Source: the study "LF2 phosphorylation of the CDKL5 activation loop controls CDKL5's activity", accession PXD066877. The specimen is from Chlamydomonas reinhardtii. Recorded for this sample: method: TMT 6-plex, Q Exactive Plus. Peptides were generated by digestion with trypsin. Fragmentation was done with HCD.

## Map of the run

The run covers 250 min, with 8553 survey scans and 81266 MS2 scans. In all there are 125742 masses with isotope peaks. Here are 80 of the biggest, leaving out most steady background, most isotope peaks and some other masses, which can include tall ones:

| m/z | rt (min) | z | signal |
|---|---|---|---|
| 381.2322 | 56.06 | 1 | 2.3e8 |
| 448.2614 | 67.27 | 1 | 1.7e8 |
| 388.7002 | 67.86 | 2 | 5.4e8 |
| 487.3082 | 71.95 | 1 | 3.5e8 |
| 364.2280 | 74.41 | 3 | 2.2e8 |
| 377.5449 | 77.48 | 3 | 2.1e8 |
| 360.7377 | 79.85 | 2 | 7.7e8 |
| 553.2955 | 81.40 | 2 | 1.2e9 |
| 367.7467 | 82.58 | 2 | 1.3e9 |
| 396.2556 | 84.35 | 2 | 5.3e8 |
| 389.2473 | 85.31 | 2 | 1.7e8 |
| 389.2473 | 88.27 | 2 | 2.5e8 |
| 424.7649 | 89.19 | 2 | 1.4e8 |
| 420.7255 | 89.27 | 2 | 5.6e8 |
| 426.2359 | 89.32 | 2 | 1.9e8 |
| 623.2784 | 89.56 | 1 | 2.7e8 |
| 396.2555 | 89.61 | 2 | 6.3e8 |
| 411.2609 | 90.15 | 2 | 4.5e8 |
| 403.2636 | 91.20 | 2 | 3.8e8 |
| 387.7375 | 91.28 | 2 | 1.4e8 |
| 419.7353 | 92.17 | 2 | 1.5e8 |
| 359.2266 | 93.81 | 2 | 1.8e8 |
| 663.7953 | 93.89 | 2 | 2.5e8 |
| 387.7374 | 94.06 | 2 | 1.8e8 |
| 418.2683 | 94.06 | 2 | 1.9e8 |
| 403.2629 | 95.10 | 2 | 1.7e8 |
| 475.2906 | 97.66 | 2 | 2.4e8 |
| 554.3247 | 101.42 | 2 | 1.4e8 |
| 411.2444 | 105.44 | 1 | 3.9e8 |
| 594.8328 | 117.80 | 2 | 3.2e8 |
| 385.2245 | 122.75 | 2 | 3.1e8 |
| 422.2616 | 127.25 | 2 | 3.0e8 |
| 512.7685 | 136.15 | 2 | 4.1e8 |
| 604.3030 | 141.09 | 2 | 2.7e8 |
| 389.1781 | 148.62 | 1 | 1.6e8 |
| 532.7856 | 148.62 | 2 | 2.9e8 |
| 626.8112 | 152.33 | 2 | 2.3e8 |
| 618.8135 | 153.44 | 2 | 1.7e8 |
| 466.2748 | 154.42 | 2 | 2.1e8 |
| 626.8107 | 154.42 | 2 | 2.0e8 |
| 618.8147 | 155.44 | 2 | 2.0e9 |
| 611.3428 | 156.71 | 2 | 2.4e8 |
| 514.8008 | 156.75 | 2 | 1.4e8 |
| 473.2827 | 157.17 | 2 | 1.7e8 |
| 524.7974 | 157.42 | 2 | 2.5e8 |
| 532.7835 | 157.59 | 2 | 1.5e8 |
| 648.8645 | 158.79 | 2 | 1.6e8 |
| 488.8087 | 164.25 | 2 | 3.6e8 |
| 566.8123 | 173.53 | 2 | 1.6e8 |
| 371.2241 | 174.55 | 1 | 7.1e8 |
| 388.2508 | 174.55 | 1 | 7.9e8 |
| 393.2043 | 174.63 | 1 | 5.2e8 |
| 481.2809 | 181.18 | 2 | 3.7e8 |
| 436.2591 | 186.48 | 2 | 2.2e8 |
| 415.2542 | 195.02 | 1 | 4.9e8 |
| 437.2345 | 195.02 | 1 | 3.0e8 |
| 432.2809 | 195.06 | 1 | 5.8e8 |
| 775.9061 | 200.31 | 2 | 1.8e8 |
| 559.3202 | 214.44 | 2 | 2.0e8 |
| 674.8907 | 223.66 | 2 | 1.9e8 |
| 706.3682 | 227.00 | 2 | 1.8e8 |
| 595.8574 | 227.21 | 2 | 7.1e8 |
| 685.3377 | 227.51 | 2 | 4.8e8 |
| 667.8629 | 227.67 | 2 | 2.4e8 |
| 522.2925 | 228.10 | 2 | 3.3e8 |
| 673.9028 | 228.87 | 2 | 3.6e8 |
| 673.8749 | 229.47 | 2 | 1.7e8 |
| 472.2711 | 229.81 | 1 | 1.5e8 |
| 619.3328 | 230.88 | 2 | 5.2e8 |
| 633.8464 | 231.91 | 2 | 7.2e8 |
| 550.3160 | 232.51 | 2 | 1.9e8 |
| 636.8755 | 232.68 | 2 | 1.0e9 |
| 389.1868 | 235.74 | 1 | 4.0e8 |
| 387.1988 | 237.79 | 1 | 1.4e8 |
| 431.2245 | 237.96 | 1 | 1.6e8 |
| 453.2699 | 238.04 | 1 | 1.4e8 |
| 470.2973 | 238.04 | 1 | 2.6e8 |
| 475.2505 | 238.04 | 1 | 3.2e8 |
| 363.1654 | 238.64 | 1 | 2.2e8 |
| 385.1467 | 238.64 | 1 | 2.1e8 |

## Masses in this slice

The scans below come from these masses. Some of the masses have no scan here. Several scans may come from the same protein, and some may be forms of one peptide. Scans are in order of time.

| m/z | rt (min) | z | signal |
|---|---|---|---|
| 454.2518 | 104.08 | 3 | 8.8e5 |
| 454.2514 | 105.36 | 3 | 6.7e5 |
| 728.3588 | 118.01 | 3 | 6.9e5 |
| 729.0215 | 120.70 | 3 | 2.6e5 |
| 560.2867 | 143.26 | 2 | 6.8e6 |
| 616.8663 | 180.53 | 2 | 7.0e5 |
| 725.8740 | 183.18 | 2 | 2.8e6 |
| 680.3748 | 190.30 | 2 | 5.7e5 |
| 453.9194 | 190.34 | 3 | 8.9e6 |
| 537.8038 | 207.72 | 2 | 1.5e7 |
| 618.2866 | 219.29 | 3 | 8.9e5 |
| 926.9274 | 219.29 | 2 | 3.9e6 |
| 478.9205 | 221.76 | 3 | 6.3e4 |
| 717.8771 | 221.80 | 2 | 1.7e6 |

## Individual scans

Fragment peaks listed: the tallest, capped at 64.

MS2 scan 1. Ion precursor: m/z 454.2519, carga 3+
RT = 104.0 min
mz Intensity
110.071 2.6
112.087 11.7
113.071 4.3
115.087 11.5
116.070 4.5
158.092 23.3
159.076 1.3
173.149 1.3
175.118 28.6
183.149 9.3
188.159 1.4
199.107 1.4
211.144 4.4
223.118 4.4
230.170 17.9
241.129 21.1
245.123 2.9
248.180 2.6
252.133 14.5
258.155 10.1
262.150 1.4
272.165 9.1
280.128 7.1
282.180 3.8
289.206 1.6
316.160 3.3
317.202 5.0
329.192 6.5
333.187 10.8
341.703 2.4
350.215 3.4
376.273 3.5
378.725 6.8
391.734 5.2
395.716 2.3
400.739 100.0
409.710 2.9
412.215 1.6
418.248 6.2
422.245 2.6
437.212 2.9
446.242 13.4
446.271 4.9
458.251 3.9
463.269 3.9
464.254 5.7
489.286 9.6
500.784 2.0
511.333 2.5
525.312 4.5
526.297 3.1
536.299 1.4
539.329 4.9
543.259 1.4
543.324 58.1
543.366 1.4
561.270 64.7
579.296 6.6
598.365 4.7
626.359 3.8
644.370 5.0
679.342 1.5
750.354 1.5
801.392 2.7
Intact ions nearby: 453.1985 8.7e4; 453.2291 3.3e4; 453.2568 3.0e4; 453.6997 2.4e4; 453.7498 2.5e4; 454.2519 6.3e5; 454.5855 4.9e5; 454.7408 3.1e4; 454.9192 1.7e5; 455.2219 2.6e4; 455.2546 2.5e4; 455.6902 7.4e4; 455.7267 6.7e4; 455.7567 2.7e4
Candidate: [+229.1629]-SEN[+0.9840]TRPIASR (0.99)
Assignments: 175.118 (y1); 262.150 (y2); 333.187 (y3); 446.271 (y4); 543.324 (y5); 272.165 (y5++); 350.215 (y6++); 400.739 (y7++); 458.251 (y8++); 317.202 (b1); 446.242 (b2); 561.270 (b3); 409.710 (b5++); 158.092 (y1-NH3); 245.123 (y2-NH3); 316.160 (y3-NH3); 525.312 (y5-H2O); 526.297 (y5-NH3); 341.703 (y6-NH3++); 391.734 (y7-H2O++); 543.259 (b3-H2O); 801.392 (b5-NH3); 289.206 (a1); 418.248 (a2); 159.076 (internal AS); 183.149 (internal PI-CO); 211.144 (internal PI); 258.155 (internal TR); 282.180 (internal PIA); 112.087 (Imm-R-NH3); 230.170 (tag ion)

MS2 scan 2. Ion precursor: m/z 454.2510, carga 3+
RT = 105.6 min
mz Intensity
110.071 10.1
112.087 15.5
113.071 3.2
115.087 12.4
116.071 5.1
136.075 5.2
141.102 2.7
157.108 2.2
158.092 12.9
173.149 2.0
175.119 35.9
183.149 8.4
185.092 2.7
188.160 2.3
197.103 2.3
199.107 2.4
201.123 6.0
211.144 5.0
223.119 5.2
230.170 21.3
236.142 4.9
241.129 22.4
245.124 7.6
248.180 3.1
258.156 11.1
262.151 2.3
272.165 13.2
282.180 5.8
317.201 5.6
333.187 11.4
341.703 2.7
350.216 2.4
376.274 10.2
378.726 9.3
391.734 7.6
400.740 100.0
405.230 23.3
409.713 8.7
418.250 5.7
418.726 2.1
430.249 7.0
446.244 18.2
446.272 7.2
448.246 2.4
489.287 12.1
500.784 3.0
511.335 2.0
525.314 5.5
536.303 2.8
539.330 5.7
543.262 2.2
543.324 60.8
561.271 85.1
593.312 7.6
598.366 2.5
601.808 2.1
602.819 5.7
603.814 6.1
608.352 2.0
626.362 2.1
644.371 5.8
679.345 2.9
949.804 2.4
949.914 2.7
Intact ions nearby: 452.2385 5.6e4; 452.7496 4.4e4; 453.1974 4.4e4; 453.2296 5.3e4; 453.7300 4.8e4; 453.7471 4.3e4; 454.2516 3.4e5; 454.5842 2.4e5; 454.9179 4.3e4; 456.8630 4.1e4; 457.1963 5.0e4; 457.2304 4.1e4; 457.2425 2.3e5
The same precursor as scan 1, but 2 min later. The peaks in common include scan 1's y1, y2, y3, y4, y5, y5++, y6++ and y7++.
Candidate: [+229.1629]-SEN[+0.9840]TRPIASR (0.99)
Assignments: 175.119 (y1); 262.151 (y2); 333.187 (y3); 446.272 (y4); 543.324 (y5); 272.165 (y5++); 350.216 (y6++); 400.740 (y7++); 317.201 (b1); 446.244 (b2); 561.271 (b3); 409.713 (b5++); 157.108 (y1-H2O); 158.092 (y1-NH3); 245.124 (y2-NH3); 525.314 (y5-H2O); 341.703 (y6-NH3++); 391.734 (y7-H2O++); 543.262 (b3-H2O); 418.250 (a2); 448.246 (precursor-H2O+++); 183.149 (internal PI-CO); 211.144 (internal PI); 258.156 (internal TR); 282.180 (internal PIA); 112.087 (Imm-R-NH3); 230.170 (tag ion)

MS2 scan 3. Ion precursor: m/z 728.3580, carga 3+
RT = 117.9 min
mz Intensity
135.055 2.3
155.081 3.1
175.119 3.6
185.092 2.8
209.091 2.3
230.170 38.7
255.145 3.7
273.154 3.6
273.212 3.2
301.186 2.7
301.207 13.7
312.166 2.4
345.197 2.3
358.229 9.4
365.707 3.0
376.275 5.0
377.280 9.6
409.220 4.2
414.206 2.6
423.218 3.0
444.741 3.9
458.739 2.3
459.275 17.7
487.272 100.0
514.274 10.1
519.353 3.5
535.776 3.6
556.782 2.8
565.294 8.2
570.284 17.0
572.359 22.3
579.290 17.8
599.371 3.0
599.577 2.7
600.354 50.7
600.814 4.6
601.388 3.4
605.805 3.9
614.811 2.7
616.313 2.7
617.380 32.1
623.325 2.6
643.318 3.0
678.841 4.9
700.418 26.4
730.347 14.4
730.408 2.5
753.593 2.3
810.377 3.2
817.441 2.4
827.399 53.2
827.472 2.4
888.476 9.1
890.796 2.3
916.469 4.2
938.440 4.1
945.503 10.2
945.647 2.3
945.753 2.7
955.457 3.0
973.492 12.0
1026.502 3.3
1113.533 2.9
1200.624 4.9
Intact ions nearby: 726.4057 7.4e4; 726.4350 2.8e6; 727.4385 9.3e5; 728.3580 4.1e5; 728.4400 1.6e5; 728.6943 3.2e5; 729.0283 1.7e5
Candidate: [+229.1629]-RGGEESAGPSAQPSEANGPR (0.99)
Assignments: 175.119 (y1); 514.274 (y5); 643.318 (y6); 730.347 (y7); 827.399 (y8); 414.206 (y8++); 955.457 (y9); 1026.502 (y10); 1113.533 (y11); 605.805 (y12++); 423.218 (b6++); 916.469 (b7); 458.739 (b7++); 973.492 (b8); 535.776 (b9++); 579.290 (b10++); 614.811 (b11++); 678.841 (b12++); 255.145 (y2-NH3); 312.166 (y3-NH3); 810.377 (y8-NH3); 938.440 (y9-NH3); 570.284 (b10-H2O++); 888.476 (a7); 945.503 (a8); 230.170 (tag ion)

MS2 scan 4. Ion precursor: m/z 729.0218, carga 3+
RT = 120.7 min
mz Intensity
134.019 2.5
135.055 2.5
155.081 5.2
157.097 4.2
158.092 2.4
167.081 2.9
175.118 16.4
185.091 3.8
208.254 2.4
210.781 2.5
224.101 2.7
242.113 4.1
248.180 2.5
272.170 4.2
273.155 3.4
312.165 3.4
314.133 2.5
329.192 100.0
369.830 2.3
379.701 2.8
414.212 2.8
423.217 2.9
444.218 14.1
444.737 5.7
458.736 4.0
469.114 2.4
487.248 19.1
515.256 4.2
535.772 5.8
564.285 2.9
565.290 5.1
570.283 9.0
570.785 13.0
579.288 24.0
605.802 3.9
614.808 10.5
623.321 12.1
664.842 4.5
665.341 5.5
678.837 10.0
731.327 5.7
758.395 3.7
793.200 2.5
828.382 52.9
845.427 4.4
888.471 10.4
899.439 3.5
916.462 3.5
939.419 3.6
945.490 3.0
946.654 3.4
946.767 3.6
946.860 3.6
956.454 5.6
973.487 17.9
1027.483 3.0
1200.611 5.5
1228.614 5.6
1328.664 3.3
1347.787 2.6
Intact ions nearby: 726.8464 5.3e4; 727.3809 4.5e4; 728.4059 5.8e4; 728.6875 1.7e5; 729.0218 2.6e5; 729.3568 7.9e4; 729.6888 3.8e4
Candidate: [+229.1629]-RGGEESAGPSAQPSEAN[+0.9840]GPR at M+1 (0.90)
Assignments: 175.118 (y1); 272.170 (y2); 329.192 (y3); 444.218 (y4); 515.256 (y5); 731.327 (y7); 828.382 (y8); 1027.483 (y10); 758.395 (b5); 379.701 (b5++); 845.427 (b6); 423.217 (b6++); 916.462 (b7); 458.736 (b7++); 973.487 (b8); 487.248 (b8++); 535.772 (b9++); 579.288 (b10++); 1228.614 (b11); 614.808 (b11++); 678.837 (b12++); 158.092 (y1-NH3); 312.165 (y3-NH3); 939.419 (y9-NH3); 414.212 (b6-H2O++); 899.439 (b7-NH3); 570.283 (b10-H2O++); 605.802 (b11-H2O++); 888.471 (a7); 945.490 (a8); 1200.611 (a11); 155.081 (internal GP); 157.097 (internal PS-CO); 167.081 (internal PS-H2O); 185.091 (internal PS); 224.101 (internal GPS-H2O); 242.113 (internal GPS); 314.133 (internal PSE); 570.785 (b10-H2O++ M+1)

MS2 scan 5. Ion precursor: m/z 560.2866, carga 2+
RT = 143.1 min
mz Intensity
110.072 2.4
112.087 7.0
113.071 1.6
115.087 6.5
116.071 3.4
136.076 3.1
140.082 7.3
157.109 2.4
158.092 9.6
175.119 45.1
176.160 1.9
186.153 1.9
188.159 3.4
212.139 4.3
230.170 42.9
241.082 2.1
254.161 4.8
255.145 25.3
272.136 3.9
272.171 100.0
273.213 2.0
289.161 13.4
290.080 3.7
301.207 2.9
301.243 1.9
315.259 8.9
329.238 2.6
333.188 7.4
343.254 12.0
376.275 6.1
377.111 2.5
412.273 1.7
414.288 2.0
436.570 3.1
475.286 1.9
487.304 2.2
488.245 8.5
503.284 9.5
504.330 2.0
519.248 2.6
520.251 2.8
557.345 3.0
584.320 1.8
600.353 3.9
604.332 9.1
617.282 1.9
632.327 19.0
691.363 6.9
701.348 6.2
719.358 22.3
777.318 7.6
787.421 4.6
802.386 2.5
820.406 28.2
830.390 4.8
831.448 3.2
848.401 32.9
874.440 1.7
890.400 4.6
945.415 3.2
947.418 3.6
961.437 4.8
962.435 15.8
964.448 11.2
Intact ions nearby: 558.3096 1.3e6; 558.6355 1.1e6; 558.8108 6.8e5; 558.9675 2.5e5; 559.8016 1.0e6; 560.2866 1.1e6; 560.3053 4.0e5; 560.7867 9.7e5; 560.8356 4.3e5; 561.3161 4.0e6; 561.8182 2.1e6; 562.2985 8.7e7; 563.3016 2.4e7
Candidate: [+229.1629]-LC[+57.0215]ESEPR (0.99)
Assignments: 175.119 (y1); 272.171 (y2); 488.245 (y4); 617.282 (y5); 777.318 (y6); 343.254 (b1); 503.284 (b2); 632.327 (b3); 719.358 (b4); 848.401 (b5); 157.109 (y1-H2O); 158.092 (y1-NH3); 254.161 (y2-H2O); 255.145 (y2-NH3); 701.348 (b4-H2O); 830.390 (b5-H2O); 315.259 (a1); 475.286 (a2); 604.332 (a3); 691.363 (a4); 820.406 (a5); 290.080 (internal C[+57.0215]E); 377.111 (internal C[+57.0215]ES); 112.087 (Imm-R-NH3); 230.170 (tag ion)

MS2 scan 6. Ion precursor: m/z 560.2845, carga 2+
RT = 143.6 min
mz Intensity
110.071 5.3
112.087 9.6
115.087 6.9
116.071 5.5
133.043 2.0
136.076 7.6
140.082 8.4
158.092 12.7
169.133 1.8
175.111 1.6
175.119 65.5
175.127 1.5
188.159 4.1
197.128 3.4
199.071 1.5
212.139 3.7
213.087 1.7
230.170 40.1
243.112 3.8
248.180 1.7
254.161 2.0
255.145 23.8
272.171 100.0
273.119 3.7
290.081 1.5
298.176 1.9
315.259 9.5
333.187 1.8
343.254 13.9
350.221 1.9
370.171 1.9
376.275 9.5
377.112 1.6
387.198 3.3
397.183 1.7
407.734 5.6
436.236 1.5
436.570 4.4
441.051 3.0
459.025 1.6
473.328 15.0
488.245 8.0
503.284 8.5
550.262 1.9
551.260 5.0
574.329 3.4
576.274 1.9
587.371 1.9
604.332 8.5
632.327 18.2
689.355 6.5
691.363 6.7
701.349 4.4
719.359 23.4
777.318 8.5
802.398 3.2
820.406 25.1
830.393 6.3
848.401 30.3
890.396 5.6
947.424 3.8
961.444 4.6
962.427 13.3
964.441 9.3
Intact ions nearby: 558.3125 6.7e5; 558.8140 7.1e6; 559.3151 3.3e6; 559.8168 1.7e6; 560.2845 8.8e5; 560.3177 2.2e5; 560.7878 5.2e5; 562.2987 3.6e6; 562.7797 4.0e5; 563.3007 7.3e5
Same precursor as scan 5. The peaks in common include scan 5's b2, b3, b4, b5, y1, y2, y4 and y6.
Candidate: [+229.1629]-LC[+57.0215]ESEPR (0.98)
Assignments: 175.119 (y1); 272.171 (y2); 488.245 (y4); 777.318 (y6); 343.254 (b1); 503.284 (b2); 632.327 (b3); 719.359 (b4); 848.401 (b5); 158.092 (y1-NH3); 254.161 (y2-H2O); 255.145 (y2-NH3); 701.349 (b4-H2O); 830.393 (b5-H2O); 315.259 (a1); 604.332 (a3); 691.363 (a4); 820.406 (a5); 290.081 (internal C[+57.0215]E); 377.112 (internal C[+57.0215]ES); 112.087 (Imm-R-NH3); 133.043 (Imm-C(cam)); 230.170 (tag ion)

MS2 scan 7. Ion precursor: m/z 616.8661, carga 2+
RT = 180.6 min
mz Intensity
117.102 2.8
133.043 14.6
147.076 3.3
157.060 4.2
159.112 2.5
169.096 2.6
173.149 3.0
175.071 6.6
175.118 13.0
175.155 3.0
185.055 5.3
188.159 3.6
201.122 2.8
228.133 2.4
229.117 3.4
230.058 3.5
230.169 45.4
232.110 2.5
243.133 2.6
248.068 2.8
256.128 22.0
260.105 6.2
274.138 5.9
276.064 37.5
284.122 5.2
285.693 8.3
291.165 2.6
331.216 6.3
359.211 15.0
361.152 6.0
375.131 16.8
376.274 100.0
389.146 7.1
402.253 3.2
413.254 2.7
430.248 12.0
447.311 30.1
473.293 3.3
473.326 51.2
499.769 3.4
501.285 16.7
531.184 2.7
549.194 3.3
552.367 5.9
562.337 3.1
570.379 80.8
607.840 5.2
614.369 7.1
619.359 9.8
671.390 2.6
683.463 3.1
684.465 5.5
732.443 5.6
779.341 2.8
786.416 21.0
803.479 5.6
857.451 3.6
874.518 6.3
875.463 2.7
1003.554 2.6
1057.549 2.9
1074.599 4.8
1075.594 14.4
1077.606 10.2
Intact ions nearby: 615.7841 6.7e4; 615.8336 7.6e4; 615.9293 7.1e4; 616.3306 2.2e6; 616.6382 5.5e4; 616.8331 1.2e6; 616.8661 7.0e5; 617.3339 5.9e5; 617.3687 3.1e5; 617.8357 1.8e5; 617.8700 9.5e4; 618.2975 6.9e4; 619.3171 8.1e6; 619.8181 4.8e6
Candidate: [+229.1629]-EAALGDAK[+229.1629] (0.99)
Assignments: 376.274 (y1); 447.311 (y2); 562.337 (y3); 619.359 (y4); 732.443 (y5); 803.479 (y6); 874.518 (y7); 359.211 (b1); 430.248 (b2); 501.285 (b3); 614.369 (b4); 671.390 (b5); 786.416 (b6); 857.451 (b7); 331.216 (a1); 402.253 (a2); 473.293 (a3); 230.169 (tag ion)

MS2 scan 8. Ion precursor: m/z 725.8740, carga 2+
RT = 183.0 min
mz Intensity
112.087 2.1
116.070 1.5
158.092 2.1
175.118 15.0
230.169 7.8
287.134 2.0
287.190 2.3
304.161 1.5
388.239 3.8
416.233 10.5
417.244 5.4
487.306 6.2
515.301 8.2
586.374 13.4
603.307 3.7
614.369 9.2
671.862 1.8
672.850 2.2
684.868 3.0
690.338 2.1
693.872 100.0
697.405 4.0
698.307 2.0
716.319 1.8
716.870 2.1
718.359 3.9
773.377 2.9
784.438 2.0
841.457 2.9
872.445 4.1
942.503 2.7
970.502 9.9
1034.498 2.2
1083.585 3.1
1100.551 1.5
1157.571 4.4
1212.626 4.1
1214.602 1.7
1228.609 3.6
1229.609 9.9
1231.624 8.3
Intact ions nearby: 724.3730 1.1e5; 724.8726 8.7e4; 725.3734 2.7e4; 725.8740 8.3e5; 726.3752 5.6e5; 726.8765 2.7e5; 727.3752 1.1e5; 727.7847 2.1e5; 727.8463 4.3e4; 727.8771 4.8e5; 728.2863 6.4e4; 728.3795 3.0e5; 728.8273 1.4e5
Candidate: [+229.1629]-GEVVM[+15.9949]SGELER (0.99)
Assignments: 175.118 (y1); 304.161 (y2); 417.244 (y3); 603.307 (y5); 690.338 (y6); 287.190 (b1); 416.233 (b2); 515.301 (b3); 614.369 (b4); 1034.498 (b8); 158.092 (y1-NH3); 287.134 (y2-NH3); 773.377 (y7-CH4SO); 872.445 (y8-CH4SO); 1100.551 (y10-CH4SO); 697.405 (b5-CH4SO); 784.438 (b6-CH4SO); 841.457 (b7-CH4SO); 970.502 (b8-CH4SO); 1083.585 (b9-CH4SO); 1212.626 (b10-CH4SO); 388.239 (a2); 487.306 (a3); 586.374 (a4); 693.872 (precursor-CH4SO++); 716.870 (precursor-H2O++); 112.087 (Imm-R-NH3); 230.169 (tag ion)

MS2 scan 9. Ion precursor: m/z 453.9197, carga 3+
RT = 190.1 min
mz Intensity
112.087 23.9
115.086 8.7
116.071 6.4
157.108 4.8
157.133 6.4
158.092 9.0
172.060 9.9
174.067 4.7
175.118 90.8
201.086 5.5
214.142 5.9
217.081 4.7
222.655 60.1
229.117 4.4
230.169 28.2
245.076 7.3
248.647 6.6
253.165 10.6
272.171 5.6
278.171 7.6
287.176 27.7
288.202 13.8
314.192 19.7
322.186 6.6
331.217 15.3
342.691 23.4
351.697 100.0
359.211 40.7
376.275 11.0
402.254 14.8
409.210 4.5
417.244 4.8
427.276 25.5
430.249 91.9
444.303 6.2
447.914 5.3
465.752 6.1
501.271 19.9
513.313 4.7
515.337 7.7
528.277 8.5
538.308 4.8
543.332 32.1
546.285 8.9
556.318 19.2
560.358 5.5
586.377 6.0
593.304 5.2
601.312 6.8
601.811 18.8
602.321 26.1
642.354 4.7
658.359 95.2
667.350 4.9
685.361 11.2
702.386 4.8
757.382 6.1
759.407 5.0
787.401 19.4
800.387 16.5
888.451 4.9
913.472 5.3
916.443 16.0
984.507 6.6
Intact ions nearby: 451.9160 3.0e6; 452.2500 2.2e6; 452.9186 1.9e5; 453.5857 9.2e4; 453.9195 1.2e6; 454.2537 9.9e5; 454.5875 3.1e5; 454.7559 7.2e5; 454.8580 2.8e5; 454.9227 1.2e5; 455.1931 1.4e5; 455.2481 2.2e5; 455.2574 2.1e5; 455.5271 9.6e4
Candidate: [+229.1629]-EALDEELRR (0.99)
Assignments: 175.118 (y1); 331.217 (y2); 444.303 (y3); 222.655 (y3++); 287.176 (y4++); 702.386 (y5); 351.697 (y5++); 409.210 (y6++); 465.752 (y7++); 501.271 (y8++); 359.211 (b1); 430.249 (b2); 543.332 (b3); 658.359 (b4); 787.401 (b5); 916.443 (b6); 157.108 (y1-H2O); 158.092 (y1-NH3); 314.192 (y2-NH3); 427.276 (y3-NH3); 214.142 (y3-NH3++); 556.318 (y4-NH3); 278.171 (y4-H2O++); 685.361 (y5-NH3); 342.691 (y5-H2O++); 800.387 (y6-NH3); 913.472 (y7-NH3); 984.507 (y8-NH3); 402.254 (a2); 515.337 (a3); 759.407 (a5); 888.451 (a6); 447.914 (precursor-H2O+++); 217.081 (internal DE-CO); 229.117 (internal LD); 245.076 (internal DE); 528.277 (internal EELR); 112.087 (Imm-R-NH3); 230.169 (tag ion)

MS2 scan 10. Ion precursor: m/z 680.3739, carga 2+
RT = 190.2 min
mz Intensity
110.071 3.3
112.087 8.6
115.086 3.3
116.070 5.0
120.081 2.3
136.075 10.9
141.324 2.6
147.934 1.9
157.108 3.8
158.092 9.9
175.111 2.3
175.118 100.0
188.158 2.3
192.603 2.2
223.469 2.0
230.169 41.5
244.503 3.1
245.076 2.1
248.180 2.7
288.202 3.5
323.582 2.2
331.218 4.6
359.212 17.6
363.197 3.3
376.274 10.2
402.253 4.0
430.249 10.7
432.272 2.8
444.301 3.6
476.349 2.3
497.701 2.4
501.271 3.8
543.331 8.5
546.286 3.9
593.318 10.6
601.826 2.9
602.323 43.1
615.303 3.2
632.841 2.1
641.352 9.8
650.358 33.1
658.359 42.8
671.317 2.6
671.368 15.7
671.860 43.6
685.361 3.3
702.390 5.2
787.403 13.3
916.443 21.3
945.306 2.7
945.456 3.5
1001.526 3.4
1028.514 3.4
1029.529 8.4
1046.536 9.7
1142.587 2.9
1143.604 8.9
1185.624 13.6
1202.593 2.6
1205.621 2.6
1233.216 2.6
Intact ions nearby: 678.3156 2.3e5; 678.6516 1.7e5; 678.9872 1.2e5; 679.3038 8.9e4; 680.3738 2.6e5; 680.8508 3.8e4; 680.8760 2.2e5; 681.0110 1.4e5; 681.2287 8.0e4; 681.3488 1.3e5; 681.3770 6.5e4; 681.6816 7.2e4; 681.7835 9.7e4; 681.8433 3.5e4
Same neutral mass as scan 9, at another charge and at about the same time. Recurring here: scan 9's b4, b5, b6, y1, y2, y3, y5 and y8++.
Candidate: [+229.1629]-EALDEELRR (0.99)
Assignments: 175.118 (y1); 331.218 (y2); 444.301 (y3); 702.390 (y5); 1001.526 (y8); 501.271 (y8++); 359.212 (b1); 430.249 (b2); 543.331 (b3); 658.359 (b4); 787.403 (b5); 916.443 (b6); 1029.529 (b7); 1185.624 (b8); 593.318 (b8++); 157.108 (y1-H2O); 158.092 (y1-NH3); 685.361 (y5-NH3); 402.253 (a2); 671.368 (precursor-H2O++); 671.860 (precursor-NH3++); 245.076 (internal DE); 112.087 (Imm-R-NH3); 230.169 (tag ion)

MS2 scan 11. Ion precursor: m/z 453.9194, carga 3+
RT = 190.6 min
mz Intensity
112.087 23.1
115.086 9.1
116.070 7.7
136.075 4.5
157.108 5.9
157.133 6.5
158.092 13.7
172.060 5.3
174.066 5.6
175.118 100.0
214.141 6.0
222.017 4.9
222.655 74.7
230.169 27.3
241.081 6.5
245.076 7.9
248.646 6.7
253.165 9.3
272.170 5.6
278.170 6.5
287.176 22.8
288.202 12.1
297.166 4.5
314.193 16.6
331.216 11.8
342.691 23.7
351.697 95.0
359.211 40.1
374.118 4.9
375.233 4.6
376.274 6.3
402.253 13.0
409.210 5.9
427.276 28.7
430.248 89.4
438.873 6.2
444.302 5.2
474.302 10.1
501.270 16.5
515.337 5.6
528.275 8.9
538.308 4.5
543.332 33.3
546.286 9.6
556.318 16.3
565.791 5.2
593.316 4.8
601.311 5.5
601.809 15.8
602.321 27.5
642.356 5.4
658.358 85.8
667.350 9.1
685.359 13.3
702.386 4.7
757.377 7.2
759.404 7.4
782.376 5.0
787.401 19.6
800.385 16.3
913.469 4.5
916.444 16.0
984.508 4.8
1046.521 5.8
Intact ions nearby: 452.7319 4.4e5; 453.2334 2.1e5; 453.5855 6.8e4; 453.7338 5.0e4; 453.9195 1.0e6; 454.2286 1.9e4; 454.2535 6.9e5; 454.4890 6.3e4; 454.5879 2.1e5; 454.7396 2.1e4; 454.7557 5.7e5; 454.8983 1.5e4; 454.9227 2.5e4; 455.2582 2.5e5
Same precursor as scan 9. Recurring here: scan 9's y2, y3, y3++, y4++, y5, y5++, y6++ and y8++.
Candidate: [+229.1629]-EALDEELRR (0.99)
Assignments: 175.118 (y1); 331.216 (y2); 444.302 (y3); 222.655 (y3++); 287.176 (y4++); 702.386 (y5); 351.697 (y5++); 409.210 (y6++); 501.270 (y8++); 359.211 (b1); 430.248 (b2); 543.332 (b3); 658.358 (b4); 787.401 (b5); 916.444 (b6); 593.316 (b8++); 157.108 (y1-H2O); 158.092 (y1-NH3); 314.193 (y2-NH3); 427.276 (y3-NH3); 214.141 (y3-NH3++); 556.318 (y4-NH3); 278.170 (y4-H2O++); 685.359 (y5-NH3); 342.691 (y5-H2O++); 800.385 (y6-NH3); 913.469 (y7-NH3); 984.508 (y8-NH3); 402.253 (a2); 515.337 (a3); 759.404 (a5); 245.076 (internal DE); 374.118 (internal DEE); 528.275 (internal EELR); 112.087 (Imm-R-NH3); 230.169 (tag ion)

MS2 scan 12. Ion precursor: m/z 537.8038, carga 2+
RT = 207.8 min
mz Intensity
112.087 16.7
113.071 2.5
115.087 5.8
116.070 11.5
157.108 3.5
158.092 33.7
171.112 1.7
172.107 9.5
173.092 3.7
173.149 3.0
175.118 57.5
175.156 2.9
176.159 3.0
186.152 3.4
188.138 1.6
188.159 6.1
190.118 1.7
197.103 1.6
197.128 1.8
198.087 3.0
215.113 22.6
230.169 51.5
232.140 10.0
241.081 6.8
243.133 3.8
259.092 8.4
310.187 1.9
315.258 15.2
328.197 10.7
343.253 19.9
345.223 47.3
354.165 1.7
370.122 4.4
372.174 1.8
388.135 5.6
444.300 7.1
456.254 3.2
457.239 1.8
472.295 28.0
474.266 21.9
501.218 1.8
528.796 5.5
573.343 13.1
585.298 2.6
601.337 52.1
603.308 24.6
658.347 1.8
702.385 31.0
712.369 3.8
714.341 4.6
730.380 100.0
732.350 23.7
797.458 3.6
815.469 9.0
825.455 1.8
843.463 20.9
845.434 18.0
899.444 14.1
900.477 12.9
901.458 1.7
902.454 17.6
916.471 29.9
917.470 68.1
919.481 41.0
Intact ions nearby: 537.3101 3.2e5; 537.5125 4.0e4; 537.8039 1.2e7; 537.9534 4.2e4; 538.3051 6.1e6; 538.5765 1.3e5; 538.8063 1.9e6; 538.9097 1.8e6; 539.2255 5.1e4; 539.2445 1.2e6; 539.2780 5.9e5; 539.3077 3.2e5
Candidate: [+229.1629]-LEEELGR (0.99)
Assignments: 175.118 (y1); 232.140 (y2); 345.223 (y3); 474.266 (y4); 603.308 (y5); 732.350 (y6); 343.253 (b1); 472.295 (b2); 601.337 (b3); 730.380 (b4); 843.463 (b5); 900.477 (b6); 157.108 (y1-H2O); 158.092 (y1-NH3); 215.113 (y2-NH3); 328.197 (y3-NH3); 456.254 (y4-H2O); 457.239 (y4-NH3); 585.298 (y5-H2O); 714.341 (y6-H2O); 712.369 (b4-H2O); 825.455 (b5-H2O); 315.258 (a1); 444.300 (a2); 573.343 (a3); 702.385 (a4); 815.469 (a5); 528.796 (precursor-H2O++); 171.112 (internal LG); 241.081 (internal EE-H2O); 243.133 (internal EL); 259.092 (internal EE); 354.165 (internal EEL-H2O); 370.122 (internal EEE-H2O); 372.174 (internal EEL); 388.135 (internal EEE); 501.218 (internal EEEL); 112.087 (Imm-R-NH3); 230.169 (tag ion)

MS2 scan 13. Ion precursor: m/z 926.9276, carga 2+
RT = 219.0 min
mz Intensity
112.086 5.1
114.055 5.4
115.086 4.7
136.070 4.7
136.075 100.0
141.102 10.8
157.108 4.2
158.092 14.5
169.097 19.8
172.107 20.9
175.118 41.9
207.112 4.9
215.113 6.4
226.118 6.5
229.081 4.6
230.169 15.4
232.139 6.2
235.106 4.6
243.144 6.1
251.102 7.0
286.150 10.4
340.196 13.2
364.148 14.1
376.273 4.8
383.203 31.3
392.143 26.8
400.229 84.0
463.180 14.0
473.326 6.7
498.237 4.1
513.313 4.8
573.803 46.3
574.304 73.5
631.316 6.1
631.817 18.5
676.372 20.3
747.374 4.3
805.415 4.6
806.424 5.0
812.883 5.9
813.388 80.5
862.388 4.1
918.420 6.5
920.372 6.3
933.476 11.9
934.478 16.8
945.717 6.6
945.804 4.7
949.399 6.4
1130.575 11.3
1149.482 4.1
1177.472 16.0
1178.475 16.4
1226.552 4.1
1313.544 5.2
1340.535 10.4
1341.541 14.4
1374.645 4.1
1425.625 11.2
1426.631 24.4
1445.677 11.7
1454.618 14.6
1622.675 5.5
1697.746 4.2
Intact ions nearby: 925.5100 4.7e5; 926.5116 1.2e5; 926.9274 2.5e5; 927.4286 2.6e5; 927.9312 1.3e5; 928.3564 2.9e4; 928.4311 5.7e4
Candidate: [+42.0106]-ADYAEDGRQEYIPAGR (0.99)
Assignments: 175.118 (y1); 232.139 (y2); 400.229 (y4); 513.313 (y5); 676.372 (y6); 805.415 (y7); 933.476 (y8); 573.803 (y10++); 631.316 (y11++); 812.883 (y14++); 114.055 (b1); 229.081 (b2); 392.143 (b3); 463.180 (b4); 920.372 (b8); 1177.472 (b10); 1340.535 (b11); 157.108 (y1-H2O); 158.092 (y1-NH3); 215.113 (y2-NH3); 286.150 (y3-NH3); 383.203 (y4-NH3); 364.148 (a3); 1149.482 (a10); 141.102 (internal PA-CO); 169.097 (internal PA); 207.112 (internal YA-CO); 226.118 (internal PAG); 235.106 (internal YA); 112.086 (Imm-R-NH3); 136.075 (Imm-Y); 1178.475 (b10 M+1); 1341.541 (b11 M+1)

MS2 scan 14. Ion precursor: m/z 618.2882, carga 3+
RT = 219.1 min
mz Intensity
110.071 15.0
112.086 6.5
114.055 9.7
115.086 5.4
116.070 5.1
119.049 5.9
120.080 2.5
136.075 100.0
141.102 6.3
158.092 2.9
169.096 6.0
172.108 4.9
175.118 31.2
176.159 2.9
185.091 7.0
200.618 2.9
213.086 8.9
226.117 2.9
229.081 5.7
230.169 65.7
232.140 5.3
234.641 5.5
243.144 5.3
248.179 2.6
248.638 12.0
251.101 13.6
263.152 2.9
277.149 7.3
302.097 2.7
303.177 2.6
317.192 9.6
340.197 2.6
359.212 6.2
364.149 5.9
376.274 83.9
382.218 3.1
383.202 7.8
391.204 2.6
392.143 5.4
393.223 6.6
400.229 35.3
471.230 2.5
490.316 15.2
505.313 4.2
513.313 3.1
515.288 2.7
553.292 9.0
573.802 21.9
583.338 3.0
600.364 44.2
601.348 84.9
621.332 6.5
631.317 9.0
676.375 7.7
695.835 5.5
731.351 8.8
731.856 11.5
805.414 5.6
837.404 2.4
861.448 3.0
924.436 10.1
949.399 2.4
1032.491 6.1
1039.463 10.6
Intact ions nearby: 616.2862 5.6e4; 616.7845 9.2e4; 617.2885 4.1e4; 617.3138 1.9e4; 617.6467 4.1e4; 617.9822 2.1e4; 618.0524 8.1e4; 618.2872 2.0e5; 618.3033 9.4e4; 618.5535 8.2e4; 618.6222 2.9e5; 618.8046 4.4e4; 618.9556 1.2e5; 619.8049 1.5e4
The same neutral mass as scan 13, at another charge and at about the same time. Shared peaks include scan 13's y1, y2, y4, y5, y6, y7, y10++ and y11++.
Candidate: [+42.0106]-ADYAEDGRQEYIPAGR (0.99)
Assignments: 175.118 (y1); 232.140 (y2); 303.177 (y3); 400.229 (y4); 200.618 (y4++); 513.313 (y5); 676.375 (y6); 805.414 (y7); 573.802 (y10++); 631.317 (y11++); 695.835 (y12++); 731.351 (y13++); 114.055 (b1); 229.081 (b2); 392.143 (b3); 158.092 (y1-NH3); 382.218 (y4-H2O); 383.202 (y4-NH3); 364.149 (a3); 226.117 (internal PAG); 302.097 (internal EDG); 471.230 (internal GRQE); 112.086 (Imm-R-NH3); 136.075 (Imm-Y); 731.856 (y13++ M+1)

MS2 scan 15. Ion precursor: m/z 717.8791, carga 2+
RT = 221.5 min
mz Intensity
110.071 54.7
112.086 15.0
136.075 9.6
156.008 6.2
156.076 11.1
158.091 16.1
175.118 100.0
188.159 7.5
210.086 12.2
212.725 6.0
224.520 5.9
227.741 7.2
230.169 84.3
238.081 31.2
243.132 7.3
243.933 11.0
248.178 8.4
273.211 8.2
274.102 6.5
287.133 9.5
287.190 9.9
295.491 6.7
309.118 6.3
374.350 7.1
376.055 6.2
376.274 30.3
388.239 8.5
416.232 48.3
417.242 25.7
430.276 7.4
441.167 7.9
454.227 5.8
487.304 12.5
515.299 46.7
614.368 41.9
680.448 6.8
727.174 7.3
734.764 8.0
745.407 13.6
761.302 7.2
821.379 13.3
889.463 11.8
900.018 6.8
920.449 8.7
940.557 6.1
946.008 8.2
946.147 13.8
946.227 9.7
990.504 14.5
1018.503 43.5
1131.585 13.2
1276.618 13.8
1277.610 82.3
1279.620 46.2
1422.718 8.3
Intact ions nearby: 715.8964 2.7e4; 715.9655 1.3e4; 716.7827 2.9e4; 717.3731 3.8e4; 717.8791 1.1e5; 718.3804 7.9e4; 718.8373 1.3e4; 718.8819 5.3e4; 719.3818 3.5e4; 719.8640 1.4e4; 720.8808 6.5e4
Relative to scan 8, this peptide measures about 15.99 Da lighter. The peaks in common include that scan's b1, b2, b3, b4, y1 and y3. Shifted by that mass: scan 8's b8 to 1018.503.
Candidate: [+229.1629]-GEVVMSGELER (0.99)
Assignments: 175.118 (y1); 417.242 (y3); 821.379 (y7); 920.449 (y8); 287.190 (b1); 416.232 (b2); 515.299 (b3); 614.368 (b4); 745.407 (b5); 889.463 (b7); 1018.503 (b8); 1131.585 (b9); 158.091 (y1-NH3); 287.133 (y2-NH3); 388.239 (a2); 487.304 (a3); 990.504 (a8); 243.132 (internal EL); 274.102 (internal SGE); 112.086 (Imm-R-NH3); 230.169 (tag ion)

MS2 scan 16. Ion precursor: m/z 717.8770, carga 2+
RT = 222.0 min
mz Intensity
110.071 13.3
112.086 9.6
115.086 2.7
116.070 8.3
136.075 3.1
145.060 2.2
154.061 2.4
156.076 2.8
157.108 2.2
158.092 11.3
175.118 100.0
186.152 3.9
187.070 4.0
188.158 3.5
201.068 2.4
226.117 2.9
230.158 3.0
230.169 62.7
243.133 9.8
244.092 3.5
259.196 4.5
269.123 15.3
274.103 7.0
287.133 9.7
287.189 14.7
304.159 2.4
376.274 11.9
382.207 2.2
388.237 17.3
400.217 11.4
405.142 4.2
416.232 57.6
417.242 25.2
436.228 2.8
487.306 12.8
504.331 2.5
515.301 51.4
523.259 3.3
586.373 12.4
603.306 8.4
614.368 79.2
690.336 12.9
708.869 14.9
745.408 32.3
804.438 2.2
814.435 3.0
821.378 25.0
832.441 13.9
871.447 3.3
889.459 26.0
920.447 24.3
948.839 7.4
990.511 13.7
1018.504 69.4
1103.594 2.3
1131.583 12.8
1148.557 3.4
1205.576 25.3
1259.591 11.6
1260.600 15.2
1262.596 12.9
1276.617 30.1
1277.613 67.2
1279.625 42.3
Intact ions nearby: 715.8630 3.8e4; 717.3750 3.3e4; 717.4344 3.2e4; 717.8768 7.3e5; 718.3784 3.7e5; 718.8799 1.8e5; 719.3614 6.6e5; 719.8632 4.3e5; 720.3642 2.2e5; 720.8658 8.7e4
The same precursor as scan 15. Recurring here: scan 15's b5, b7, b8, b9, y1, y3, y7 and y8.
Candidate: [+229.1629]-GEVVMSGELER (0.99)
Assignments: 175.118 (y1); 304.159 (y2); 417.242 (y3); 603.306 (y5); 690.336 (y6); 821.378 (y7); 920.447 (y8); 1148.557 (y10); 287.189 (b1); 416.232 (b2); 515.301 (b3); 614.368 (b4); 745.408 (b5); 832.441 (b6); 889.459 (b7); 1018.504 (b8); 1131.583 (b9); 157.108 (y1-H2O); 158.092 (y1-NH3); 287.133 (y2-NH3); 400.217 (y3-NH3); 814.435 (b6-H2O); 871.447 (b7-H2O); 259.196 (a1); 388.237 (a2); 487.306 (a3); 586.373 (a4); 990.511 (a8); 1103.594 (a9); 708.869 (precursor-H2O++); 145.060 (internal SG); 187.070 (internal GE); 243.133 (internal EL); 274.103 (internal SGE); 405.142 (internal MSGE); 112.086 (Imm-R-NH3); 230.169 (tag ion)

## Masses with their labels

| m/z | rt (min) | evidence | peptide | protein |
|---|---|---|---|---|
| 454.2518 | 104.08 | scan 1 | [+229.1629]-SEN[+0.9840]TRPIASR | Uncharacterized protein (A0A2K3DDM6) |
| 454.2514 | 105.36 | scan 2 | [+229.1629]-SEN[+0.9840]TRPIASR | Uncharacterized protein (A0A2K3DDM6) |
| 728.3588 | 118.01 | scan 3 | [+229.1629]-RGGEESAGPSAQPSEANGPR | Uncharacterized protein (A0A2K3D5V4) |
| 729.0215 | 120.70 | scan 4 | [+229.1629]-RGGEESAGPSAQPSEAN[+0.9840]GPR at M+1 | Uncharacterized protein (A0A2K3D5V4) |
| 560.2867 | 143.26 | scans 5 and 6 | [+229.1629]-LC[+57.0215]ESEPR | Uncharacterized protein (A0A2K3D5V4) |
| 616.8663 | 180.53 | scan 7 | [+229.1629]-EAALGDAK[+229.1629] | Uncharacterized protein (A0A2K3D5V4) |
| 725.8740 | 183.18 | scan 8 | [+229.1629]-GEVVM[+15.9949]SGELER | Uncharacterized protein (A0A2K3D5V4) |
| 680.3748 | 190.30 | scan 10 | [+229.1629]-EALDEELRR | Uncharacterized protein (A0A2K3DDM6) |
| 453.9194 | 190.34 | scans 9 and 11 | [+229.1629]-EALDEELRR | Uncharacterized protein (A0A2K3DDM6) |
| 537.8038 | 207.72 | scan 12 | [+229.1629]-LEEELGR | Uncharacterized protein (A0A2K3DDM6) |
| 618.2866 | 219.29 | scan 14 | [+42.0106]-ADYAEDGRQEYIPAGR | Uncharacterized protein (A0A2K3DDM6) |
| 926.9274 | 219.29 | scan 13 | [+42.0106]-ADYAEDGRQEYIPAGR | Uncharacterized protein (A0A2K3DDM6) |
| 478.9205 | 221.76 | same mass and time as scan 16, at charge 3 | [+229.1629]-GEVVMSGELER | Uncharacterized protein (A0A2K3D5V4) |
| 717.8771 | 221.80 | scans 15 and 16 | [+229.1629]-GEVVMSGELER | Uncharacterized protein (A0A2K3D5V4) |

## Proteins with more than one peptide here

- Scans 1, 2, 9, 10, 11, 12, 13 and 14: 4 peptides of Uncharacterized protein (CHLRE_09g389150v5, A0A2K3DDM6). These scans cover residues 2-17, 119-128, 131-139 and 161-167 of its 1287 residues.
- Scans 3, 4, 5, 6, 7, 8, 15 and 16: 4 peptides of Uncharacterized protein (CHLRE_12g555950v5, A0A2K3D5V4). These scans cover residues 4295-4302, 4401-4420, 4515-4525 and 4646-4652 of its 4757 residues.